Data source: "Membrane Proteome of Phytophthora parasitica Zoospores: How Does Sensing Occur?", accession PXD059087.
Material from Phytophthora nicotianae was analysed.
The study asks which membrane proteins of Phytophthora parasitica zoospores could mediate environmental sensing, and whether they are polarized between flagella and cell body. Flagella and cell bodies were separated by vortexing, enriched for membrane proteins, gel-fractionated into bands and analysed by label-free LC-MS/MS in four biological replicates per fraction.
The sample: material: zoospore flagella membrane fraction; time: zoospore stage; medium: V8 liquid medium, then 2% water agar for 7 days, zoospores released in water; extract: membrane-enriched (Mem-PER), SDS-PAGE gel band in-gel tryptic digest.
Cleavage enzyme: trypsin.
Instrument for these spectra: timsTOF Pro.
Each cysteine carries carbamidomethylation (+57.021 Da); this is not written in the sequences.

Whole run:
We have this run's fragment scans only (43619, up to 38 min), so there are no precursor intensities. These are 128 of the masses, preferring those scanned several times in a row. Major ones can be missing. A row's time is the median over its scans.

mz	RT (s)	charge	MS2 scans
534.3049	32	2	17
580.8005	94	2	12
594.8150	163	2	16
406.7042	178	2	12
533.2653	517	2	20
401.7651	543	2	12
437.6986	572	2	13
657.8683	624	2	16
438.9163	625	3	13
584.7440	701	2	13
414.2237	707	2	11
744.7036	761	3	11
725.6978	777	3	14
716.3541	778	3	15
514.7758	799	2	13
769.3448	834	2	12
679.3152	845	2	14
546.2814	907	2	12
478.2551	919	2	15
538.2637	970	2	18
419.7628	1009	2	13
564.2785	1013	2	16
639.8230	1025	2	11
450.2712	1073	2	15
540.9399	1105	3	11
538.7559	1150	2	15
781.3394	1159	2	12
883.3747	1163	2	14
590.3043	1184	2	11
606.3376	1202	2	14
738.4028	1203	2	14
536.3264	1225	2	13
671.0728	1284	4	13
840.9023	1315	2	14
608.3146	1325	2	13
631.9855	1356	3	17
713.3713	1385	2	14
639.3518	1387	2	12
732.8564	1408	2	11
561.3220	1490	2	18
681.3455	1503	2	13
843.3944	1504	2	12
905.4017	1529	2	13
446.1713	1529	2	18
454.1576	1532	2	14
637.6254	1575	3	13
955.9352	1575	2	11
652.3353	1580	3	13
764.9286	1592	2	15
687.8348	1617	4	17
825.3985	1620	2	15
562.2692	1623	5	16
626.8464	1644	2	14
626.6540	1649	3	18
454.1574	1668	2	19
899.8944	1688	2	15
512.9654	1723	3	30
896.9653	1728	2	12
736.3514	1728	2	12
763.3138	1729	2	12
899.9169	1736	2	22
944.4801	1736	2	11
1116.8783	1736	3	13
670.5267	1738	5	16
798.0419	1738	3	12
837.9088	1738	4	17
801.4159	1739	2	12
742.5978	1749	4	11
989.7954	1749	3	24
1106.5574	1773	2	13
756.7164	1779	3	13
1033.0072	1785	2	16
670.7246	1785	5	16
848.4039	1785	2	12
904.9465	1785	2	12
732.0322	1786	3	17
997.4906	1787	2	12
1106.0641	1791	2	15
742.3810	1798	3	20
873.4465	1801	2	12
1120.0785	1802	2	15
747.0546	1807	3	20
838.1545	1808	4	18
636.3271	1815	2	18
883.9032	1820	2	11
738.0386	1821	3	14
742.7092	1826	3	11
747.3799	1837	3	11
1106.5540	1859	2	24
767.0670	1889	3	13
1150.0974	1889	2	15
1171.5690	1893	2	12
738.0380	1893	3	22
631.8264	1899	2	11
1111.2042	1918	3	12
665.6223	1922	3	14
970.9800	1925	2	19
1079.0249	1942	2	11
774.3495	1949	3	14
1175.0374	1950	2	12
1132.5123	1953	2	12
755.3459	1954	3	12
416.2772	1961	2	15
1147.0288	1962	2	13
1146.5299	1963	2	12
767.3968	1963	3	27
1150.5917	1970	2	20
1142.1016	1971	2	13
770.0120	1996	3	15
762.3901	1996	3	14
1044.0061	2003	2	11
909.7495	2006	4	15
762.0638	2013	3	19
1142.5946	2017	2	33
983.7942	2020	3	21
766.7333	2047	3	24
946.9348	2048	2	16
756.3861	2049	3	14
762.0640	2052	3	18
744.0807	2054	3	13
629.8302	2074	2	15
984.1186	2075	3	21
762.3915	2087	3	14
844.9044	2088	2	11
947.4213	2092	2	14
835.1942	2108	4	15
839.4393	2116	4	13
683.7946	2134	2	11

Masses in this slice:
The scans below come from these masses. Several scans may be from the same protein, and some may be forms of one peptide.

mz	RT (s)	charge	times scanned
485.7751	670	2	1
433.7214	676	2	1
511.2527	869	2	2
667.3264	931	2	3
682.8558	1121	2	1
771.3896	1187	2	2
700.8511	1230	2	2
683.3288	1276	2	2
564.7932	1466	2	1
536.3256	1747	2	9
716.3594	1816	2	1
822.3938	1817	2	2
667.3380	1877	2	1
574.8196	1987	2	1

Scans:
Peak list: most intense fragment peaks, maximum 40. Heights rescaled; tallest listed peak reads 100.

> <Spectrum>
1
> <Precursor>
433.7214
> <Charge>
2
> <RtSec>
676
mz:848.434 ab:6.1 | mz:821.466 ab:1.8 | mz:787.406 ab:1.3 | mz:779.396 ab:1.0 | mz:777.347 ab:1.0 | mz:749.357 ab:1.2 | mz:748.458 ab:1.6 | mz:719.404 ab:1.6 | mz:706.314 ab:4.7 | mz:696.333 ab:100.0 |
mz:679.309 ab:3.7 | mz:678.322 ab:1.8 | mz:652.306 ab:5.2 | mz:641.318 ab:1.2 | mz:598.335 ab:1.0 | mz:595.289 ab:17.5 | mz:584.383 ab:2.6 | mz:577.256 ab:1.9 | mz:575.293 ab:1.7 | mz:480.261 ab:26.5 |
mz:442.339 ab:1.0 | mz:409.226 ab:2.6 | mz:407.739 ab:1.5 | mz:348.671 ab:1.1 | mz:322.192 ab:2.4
Interpretation: AVTDASFR
Assignment confidence: 0.99
Peak annotations:
696.333 → y6
480.261 → y4
595.289 → y5
679.309 → y6-17
409.226 → y3
322.192 → y2
678.322 → y6-18
348.671 → y6^2

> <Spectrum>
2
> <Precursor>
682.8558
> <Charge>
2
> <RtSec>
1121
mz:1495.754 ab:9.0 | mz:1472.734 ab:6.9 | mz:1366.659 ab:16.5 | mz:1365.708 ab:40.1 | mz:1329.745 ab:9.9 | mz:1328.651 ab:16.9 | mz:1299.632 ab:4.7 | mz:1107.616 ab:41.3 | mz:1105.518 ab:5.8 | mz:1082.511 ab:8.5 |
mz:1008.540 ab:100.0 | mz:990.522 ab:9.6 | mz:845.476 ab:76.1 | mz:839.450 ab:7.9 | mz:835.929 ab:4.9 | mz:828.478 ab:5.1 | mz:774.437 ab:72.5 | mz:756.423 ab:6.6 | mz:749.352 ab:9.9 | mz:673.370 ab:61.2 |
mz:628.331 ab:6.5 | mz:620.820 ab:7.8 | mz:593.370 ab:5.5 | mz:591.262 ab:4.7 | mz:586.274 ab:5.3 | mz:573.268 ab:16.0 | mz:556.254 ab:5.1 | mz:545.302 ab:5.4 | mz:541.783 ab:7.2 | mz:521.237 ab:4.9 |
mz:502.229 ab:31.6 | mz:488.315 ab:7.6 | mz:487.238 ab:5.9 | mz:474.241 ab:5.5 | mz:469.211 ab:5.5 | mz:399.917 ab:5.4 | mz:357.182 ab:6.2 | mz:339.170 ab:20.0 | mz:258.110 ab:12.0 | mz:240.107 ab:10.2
Interpretation: EQVYATGQEVLK
Assignment confidence: 0.99
Peak annotations:
1008.540 → y9
845.476 → y8
774.437 → y7
1107.616 → y10
502.229 → b4-18
339.170 → b3-18
573.268 → b5-18
258.110 → b2
749.352 → b7
990.522 → y9-18
488.315 → y4
756.423 → y7-18
357.182 → b3
1105.518 → b10
545.302 → y10-18^2

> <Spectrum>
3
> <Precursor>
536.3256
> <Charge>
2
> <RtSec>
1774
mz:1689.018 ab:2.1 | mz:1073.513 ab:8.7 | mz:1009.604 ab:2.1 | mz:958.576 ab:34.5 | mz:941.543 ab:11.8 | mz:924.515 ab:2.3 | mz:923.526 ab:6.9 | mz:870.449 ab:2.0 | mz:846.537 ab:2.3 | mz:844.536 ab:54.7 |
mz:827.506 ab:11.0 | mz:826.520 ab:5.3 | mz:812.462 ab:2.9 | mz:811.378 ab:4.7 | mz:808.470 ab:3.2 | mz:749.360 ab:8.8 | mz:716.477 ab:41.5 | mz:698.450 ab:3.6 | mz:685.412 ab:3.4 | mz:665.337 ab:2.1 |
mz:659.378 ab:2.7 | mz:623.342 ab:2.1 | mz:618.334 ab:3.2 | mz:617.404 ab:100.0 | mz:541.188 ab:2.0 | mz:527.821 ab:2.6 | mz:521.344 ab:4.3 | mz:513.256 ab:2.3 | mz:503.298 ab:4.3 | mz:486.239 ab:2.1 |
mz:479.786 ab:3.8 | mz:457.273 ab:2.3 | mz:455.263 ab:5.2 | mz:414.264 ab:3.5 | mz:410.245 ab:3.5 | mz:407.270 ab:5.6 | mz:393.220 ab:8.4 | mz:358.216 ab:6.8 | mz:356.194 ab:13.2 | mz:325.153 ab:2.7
Interpretation: INQVPIFIK
Assignment confidence: 0.90
Peak annotations:
617.404 → y5
844.536 → y7
716.477 → y6
958.576 → y8
356.194 → b3
941.543 → y8-17
827.506 → y7-17
358.216 → int. PIF
407.270 → y3
455.263 → b4
479.786 → y8^2
812.462 → b7
527.821 → parent-17^2

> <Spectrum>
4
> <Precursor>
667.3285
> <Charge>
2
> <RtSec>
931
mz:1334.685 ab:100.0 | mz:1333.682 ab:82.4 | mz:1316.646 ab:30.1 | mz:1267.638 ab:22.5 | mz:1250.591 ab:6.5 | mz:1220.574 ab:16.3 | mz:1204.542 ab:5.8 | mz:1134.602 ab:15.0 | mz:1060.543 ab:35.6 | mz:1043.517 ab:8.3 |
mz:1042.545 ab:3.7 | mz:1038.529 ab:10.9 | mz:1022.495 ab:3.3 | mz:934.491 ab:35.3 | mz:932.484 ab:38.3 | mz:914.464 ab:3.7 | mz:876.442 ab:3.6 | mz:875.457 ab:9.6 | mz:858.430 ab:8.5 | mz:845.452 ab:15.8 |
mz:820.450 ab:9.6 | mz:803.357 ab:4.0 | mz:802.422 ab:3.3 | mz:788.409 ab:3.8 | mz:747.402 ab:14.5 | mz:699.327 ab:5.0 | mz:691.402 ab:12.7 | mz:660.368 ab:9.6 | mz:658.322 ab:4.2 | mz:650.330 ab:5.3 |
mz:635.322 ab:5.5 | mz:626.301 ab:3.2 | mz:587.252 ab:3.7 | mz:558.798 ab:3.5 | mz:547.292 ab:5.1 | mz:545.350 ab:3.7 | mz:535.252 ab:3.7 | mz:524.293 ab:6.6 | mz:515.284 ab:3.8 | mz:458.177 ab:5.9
Interpretation: LCQSGQDLSGLR
Assignment confidence: 0.99
Peak annotations:
932.484 → y9
1060.543 → y10
1220.574 → y11
845.452 → y8
660.368 → y6
1043.517 → y10-17
658.322 → parent-18^2
Probable co-eluting peptide: M(ox)FYQLSQNASK (2+), giving b3 458.177, y7 747.402, y8 875.457, y9 1038.529

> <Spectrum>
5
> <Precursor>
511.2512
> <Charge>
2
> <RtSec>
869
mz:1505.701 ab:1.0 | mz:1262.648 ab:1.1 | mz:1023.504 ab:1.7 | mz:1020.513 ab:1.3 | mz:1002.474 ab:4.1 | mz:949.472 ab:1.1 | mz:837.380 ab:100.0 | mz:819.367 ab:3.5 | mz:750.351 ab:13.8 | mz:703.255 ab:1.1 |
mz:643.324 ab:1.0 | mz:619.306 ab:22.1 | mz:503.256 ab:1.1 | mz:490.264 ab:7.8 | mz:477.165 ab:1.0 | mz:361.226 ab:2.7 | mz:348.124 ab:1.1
Interpretation: AISMEEVSR
Assignment confidence: 0.99
Peak annotations:
837.380 → y7
619.306 → y5
750.351 → y6
490.264 → y4
819.367 → y7-18
361.226 → y3
348.124 → int. SME
477.165 → int. SMEE

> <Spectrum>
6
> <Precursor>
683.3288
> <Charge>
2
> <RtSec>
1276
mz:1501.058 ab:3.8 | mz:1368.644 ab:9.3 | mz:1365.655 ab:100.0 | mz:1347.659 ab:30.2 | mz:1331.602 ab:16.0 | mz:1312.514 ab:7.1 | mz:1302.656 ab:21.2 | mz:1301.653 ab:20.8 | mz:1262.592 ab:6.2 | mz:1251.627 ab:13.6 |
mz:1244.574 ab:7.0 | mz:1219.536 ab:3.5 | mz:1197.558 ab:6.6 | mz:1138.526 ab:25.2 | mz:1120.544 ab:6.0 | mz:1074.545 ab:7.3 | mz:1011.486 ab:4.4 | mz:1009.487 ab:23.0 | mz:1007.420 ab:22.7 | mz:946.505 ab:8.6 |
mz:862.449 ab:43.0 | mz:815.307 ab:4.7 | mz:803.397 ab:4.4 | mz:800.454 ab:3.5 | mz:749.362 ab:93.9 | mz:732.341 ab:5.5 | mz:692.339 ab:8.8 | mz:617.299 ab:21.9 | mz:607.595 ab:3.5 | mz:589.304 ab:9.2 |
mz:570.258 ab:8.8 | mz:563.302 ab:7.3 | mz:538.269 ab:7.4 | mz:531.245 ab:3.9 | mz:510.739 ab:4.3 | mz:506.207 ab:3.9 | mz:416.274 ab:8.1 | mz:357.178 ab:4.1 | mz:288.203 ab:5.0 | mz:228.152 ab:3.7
Interpretation: NLEM(ox)IGEM(ox)QLR
Assignment confidence: 0.99
Peak annotations:
1365.655 → parent
749.362 → y6
862.449 → y7
1138.526 → y9
1009.487 → y8
617.299 → b5
1251.627 → y10
589.304 → a5
692.339 → y5
563.302 → y4
732.341 → y6-17
288.203 → y2
357.178 → b3

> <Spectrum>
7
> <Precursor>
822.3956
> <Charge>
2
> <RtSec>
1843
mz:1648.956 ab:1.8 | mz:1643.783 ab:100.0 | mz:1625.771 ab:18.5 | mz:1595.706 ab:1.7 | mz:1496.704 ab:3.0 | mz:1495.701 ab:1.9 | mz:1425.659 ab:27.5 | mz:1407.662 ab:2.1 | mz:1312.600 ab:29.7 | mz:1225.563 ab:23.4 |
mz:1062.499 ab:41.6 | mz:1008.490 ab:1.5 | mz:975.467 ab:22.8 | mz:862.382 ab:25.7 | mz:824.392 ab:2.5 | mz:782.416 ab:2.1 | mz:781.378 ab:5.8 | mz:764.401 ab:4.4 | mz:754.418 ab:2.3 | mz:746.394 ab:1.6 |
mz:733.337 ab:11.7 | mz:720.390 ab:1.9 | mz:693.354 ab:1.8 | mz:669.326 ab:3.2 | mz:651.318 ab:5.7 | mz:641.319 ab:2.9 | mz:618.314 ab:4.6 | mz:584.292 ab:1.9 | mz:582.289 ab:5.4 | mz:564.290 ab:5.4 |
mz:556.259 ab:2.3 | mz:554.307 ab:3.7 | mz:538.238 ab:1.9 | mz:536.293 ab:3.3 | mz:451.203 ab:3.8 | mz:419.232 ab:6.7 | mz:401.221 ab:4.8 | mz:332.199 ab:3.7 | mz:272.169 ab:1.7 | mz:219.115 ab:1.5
Interpretation: FALSYSLEDGDEAVK
Assignment confidence: 0.99
Peak annotations:
1643.783 → parent
1062.499 → y10
1312.600 → y12
1425.659 → y13
862.382 → y8
1225.563 → y11
975.467 → y9
733.337 → y7
419.232 → b4
651.318 → b6-18
564.290 → b5-18
582.289 → b5
401.221 → b4-18
618.314 → y6
764.401 → b7-18
332.199 → b3
669.326 → b6
1496.704 → y14
754.418 → a7
782.416 → b7
1407.662 → y13-18
219.115 → b2

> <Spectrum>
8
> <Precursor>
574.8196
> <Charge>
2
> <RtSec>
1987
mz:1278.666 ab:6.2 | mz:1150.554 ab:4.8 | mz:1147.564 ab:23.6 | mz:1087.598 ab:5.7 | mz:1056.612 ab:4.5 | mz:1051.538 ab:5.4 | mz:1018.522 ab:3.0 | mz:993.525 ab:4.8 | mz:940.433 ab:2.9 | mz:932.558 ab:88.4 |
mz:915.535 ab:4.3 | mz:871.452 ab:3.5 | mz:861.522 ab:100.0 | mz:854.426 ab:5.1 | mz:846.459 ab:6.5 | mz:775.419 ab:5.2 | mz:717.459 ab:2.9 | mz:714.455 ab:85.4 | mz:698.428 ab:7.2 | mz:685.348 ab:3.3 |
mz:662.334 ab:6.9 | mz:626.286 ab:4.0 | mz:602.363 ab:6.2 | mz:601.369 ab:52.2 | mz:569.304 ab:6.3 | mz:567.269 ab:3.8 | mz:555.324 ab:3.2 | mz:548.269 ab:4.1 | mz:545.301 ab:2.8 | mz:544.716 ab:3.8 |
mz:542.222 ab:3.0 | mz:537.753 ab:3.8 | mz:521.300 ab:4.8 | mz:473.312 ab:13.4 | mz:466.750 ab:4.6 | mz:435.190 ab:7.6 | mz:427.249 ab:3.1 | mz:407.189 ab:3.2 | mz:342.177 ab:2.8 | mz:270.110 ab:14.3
Interpretation: DTAFLQNVLK
Assignment confidence: 0.99
Peak annotations:
861.522 → y7
932.558 → y8
714.455 → y6
601.369 → y5
270.110 → b3-18
473.312 → y4
435.190 → b4
915.535 → y8-17
548.269 → b5
342.177 → int. QNV

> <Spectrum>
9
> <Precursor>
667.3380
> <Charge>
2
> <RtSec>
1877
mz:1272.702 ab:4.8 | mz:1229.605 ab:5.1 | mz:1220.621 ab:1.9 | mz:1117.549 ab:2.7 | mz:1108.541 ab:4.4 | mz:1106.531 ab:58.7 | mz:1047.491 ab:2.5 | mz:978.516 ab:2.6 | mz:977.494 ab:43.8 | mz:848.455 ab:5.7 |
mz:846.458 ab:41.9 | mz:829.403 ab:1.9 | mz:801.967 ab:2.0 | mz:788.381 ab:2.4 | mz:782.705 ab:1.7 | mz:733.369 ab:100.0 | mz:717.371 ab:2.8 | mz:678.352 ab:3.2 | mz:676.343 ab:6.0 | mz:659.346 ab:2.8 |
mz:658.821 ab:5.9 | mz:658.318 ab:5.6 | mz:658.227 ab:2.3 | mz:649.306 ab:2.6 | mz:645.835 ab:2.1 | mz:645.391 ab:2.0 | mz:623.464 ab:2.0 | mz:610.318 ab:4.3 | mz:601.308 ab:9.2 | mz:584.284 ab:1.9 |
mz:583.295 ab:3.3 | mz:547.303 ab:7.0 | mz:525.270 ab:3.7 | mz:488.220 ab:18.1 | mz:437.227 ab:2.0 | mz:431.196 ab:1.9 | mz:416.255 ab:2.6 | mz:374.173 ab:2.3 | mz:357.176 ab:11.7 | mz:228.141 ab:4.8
Compared with scan 6, this peptide measures about 31.98 Da lighter. Recurring here: that scan's b3. Shifted by that mass: that scan's y8 to 977.494, y9 to 1106.531.
Interpretation: NLEMIGEMQLR
Assignment confidence: 0.99
Peak annotations:
733.369 → y6
1106.531 → y9
977.494 → y8
846.458 → y7
488.220 → b4
357.176 → b3
601.308 → b5
547.303 → y4
676.343 → y5
658.821 → parent-17^2
658.318 → b6
610.318 → y10^2
583.295 → b5-18
416.255 → y3
374.173 → int. LEM
584.284 → b5-17
431.196 → int. EMIG

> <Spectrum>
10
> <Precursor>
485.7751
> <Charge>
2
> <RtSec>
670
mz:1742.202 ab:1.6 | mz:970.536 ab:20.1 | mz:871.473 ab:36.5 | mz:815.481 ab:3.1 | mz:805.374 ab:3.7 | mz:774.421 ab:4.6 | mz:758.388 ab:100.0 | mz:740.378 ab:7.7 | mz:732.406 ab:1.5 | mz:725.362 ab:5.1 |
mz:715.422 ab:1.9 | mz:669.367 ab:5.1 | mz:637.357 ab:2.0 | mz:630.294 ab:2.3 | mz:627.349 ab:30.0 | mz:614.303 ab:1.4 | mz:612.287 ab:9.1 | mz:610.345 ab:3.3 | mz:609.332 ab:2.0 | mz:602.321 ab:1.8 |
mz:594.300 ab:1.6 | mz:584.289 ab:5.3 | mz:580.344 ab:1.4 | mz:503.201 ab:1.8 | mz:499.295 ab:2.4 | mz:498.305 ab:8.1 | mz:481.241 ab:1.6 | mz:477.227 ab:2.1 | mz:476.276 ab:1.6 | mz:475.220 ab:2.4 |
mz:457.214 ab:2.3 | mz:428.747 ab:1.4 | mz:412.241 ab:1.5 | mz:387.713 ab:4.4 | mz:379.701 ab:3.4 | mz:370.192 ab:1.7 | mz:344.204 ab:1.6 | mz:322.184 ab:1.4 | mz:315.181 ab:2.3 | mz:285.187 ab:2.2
Interpretation: VLMETIHK
Assignment confidence: 0.99
Peak annotations:
758.388 → y6
871.473 → y7
627.349 → y5
970.536 → parent
498.305 → y4
740.378 → y6-18
669.367 → b6-18
379.701 → y6^2
609.332 → y5-18
481.241 → int. ETIH
344.204 → b3

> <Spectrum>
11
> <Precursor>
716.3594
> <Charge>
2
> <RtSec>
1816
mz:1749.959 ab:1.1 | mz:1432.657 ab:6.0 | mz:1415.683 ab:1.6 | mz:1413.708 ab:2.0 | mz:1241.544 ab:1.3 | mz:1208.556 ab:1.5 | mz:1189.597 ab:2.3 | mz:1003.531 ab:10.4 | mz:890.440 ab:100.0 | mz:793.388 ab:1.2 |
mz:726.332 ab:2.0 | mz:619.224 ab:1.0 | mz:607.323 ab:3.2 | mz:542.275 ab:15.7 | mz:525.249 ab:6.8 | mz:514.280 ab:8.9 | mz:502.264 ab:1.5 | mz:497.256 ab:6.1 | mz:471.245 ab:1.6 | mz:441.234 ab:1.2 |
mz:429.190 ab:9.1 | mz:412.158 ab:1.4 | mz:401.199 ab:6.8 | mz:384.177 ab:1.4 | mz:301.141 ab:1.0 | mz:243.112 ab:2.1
Interpretation: GANWIPADSFPTR
Assignment confidence: 0.90
Peak annotations:
890.440 → y8
542.275 → b5
1003.531 → y9
429.190 → b4
514.280 → a5
525.249 → b5-17
607.323 → y5
1189.597 → y10
243.112 → b3
502.264 → y9^2
793.388 → y7

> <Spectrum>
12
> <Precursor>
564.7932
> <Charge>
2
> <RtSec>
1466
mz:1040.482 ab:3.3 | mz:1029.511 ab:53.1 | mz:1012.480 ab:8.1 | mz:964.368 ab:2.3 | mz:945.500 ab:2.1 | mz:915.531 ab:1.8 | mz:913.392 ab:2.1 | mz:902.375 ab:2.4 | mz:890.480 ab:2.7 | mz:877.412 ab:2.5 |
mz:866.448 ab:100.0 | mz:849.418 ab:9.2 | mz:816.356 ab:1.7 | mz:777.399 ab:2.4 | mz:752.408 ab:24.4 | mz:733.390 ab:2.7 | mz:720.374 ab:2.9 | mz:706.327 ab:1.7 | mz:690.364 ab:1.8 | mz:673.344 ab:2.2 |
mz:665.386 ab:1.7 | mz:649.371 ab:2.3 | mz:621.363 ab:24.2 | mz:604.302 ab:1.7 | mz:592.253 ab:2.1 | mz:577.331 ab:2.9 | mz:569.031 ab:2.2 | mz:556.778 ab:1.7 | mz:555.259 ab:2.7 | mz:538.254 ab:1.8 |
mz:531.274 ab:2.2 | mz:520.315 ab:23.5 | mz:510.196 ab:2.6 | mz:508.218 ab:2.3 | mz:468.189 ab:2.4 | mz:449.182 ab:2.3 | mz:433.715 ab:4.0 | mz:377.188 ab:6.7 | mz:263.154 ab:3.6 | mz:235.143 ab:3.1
Interpretation: VYNMTPYLK
Assignment confidence: 0.99
Peak annotations:
866.448 → y7
1029.511 → y8
752.408 → y6
621.363 → y5
520.315 → y4
849.418 → y7-17
1012.480 → y8-17
377.188 → b3
235.143 → a2
706.327 → b6

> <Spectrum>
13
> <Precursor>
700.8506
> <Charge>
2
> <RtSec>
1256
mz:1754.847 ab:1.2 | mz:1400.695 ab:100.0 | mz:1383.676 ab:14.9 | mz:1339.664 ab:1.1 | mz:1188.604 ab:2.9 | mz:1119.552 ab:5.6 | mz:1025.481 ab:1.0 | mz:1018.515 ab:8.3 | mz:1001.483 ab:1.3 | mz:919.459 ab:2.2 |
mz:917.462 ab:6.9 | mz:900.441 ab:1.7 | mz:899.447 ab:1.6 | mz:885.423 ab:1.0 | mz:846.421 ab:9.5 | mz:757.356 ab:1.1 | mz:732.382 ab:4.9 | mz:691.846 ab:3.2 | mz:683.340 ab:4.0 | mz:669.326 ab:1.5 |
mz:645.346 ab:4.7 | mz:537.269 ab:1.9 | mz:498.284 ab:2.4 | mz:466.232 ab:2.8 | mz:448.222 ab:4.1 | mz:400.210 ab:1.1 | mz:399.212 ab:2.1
Interpretation: (pyro)-QVATTANSFVSHR
Assignment confidence: 0.99
Peak annotations:
1400.695 → parent
846.421 → y7
1018.515 → y9
917.462 → y8
1119.552 → y10
732.382 → y6
645.346 → y5
448.222 → int. NSFV
691.846 → parent-18^2
466.232 → b5-18
498.284 → y4
399.212 → y3
537.269 → b6-18
900.441 → y8-17
899.447 → y8-18
669.326 → b7
1001.483 → y9-17
885.423 → b9-18

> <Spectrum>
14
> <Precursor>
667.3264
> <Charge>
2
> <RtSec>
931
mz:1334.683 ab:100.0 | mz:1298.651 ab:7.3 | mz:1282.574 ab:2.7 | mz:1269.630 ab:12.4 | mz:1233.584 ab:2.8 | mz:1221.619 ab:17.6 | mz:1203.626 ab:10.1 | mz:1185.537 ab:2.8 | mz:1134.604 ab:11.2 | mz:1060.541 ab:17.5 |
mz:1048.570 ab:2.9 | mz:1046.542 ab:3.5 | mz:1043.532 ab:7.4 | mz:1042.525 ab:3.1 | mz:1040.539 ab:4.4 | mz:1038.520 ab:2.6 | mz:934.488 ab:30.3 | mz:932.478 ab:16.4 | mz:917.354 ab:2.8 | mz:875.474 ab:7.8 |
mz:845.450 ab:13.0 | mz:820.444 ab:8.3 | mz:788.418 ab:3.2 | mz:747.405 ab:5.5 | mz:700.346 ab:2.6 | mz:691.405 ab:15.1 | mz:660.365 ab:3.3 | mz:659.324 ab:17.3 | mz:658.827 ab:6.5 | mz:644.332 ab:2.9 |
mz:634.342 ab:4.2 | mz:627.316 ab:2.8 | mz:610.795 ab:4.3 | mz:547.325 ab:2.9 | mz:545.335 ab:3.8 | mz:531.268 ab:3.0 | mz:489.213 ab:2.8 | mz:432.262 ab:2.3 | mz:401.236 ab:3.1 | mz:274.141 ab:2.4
Same precursor as scan 4 and at about the same time. Shared peaks include scan 4's y6, y8, y9 and y10.
Interpretation: LCQSGQDLSGLR
Assignment confidence: 0.90
Peak annotations:
1060.541 → y10
932.478 → y9
845.450 → y8
1043.532 → y10-17
658.827 → parent-17^2
610.795 → y11^2
545.335 → y5
660.365 → y6
788.418 → y7
1042.525 → y10-18
489.213 → b4
432.262 → y4

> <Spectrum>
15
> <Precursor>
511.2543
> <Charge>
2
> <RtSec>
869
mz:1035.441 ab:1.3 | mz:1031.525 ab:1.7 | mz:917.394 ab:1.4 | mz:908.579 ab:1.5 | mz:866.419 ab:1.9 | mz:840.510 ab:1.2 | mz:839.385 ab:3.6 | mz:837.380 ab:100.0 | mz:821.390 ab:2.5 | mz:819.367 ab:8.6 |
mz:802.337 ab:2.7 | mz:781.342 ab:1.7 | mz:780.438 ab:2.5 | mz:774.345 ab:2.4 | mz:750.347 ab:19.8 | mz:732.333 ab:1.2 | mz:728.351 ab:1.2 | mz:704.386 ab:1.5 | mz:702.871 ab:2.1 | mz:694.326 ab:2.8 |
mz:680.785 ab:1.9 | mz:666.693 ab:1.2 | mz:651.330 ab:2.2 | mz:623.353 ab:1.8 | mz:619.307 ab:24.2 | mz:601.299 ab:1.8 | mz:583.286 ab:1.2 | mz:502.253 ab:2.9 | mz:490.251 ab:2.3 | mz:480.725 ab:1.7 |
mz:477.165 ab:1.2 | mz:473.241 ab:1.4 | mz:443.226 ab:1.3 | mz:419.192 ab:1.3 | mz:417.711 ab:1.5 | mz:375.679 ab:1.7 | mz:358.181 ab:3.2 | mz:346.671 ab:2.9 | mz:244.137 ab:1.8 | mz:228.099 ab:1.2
Same precursor as scan 5 and at about the same time. Shared peaks include that scan's y5, y6 and y7.
Interpretation: AISMEEVSR
Assignment confidence: 0.90
Peak annotations:
837.380 → y7
619.307 → y5
750.347 → y6
819.367 → y7-18
502.253 → parent-18^2
601.299 → y5-18
375.679 → y6^2
473.241 → y4-17
419.192 → y7^2
477.165 → int. SMEE
732.333 → y6-18

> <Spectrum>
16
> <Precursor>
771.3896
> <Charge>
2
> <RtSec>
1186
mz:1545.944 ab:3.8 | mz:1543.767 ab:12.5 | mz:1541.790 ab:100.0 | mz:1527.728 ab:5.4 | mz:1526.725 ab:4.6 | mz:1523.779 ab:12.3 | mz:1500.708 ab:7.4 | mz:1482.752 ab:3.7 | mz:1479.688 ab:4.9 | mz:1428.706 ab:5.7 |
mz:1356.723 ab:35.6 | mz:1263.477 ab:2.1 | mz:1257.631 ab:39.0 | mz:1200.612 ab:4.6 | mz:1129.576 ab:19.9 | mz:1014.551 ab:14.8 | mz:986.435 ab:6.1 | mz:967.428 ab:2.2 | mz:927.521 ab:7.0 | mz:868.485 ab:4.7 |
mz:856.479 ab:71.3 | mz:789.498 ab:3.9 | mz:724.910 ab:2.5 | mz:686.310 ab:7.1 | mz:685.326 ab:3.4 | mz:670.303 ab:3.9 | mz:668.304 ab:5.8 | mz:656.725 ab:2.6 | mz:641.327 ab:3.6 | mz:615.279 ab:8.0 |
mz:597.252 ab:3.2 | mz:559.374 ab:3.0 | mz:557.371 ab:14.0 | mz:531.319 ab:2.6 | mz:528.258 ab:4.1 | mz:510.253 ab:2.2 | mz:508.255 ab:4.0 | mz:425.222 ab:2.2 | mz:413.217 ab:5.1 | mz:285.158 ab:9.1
Interpretation: NAVGADSAPSDPITVK
Assignment confidence: 0.90
Peak annotations:
1541.790 → parent
856.479 → y8
1257.631 → y13
1356.723 → y14
1129.576 → y11
1014.551 → y10
557.371 → y5
285.158 → b3
615.279 → b7
686.310 → b8
927.521 → y9
668.304 → b8-18
413.217 → b5
1200.612 → y12
597.252 → b7-18
967.428 → b11-18

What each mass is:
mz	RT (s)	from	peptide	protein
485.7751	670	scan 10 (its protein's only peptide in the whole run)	VLMETIHK	Ribosomal protein L19 (W2NB50) (rests on one peptide)
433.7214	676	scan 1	AVTDASFR	SCO1 protein (A0A0W8BY60)
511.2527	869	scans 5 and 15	AISMEEVSR	Cytochrome b5 heme-binding domain-containing protein (W2LEU5)
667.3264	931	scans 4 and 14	LCQSGQDLSGLR	Cytochrome b5 heme-binding domain-containing protein (W2LEU5)
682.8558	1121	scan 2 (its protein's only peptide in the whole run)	EQVYATGQEVLK	Short-chain dehydrogenase/reductase 3 (W2HQ44) (rests on one peptide)
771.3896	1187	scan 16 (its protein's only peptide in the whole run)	NAVGADSAPSDPITVK	Ubiquitin-like 1-activating enzyme E1A (W2NHS1) (rests on one peptide)
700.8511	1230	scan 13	(pyro)-QVATTANSFVSHR	Beta-mannosidase B (W2IYR5)
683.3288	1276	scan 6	NLEM(ox)IGEM(ox)QLR	SnoaL-like domain-containing protein (W2NVB4)
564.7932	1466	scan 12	VYNMTPYLK	Cytochrome b5 heme-binding domain-containing protein (W2LEU5)
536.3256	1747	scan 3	INQVPIFIK	Beta-mannosidase B (W2IYR5)
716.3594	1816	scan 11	GANWIPADSFPTR	Beta-mannosidase B (W2IYR5)
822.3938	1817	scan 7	FALSYSLEDGDEAVK	SnoaL-like domain-containing protein (W2NVB4)
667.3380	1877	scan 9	NLEMIGEMQLR	SnoaL-like domain-containing protein (W2NVB4)
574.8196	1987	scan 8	DTAFLQNVLK	Beta-mannosidase B (W2IYR5)

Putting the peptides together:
- Scans 3, 8, 11 and 13: 4 peptides of Beta-mannosidase B (L916_09329, W2IYR5). These scans cover residues 113-125, 347-368 and 435-444 of its 945 residues.
- Scans 4, 5, 12, 14 and 15: 3 peptides of Cytochrome b5 heme-binding domain-containing protein (L917_06989, W2LEU5). These scans cover residues 28-39, 46-54 and 69-77 of its 393 residues.
- Scans 6, 7 and 9: 2 peptides of SnoaL-like domain-containing protein (AM587_10014834, W2NVB4). These scans cover residues 14-28 and 132-142 of its 153 residues.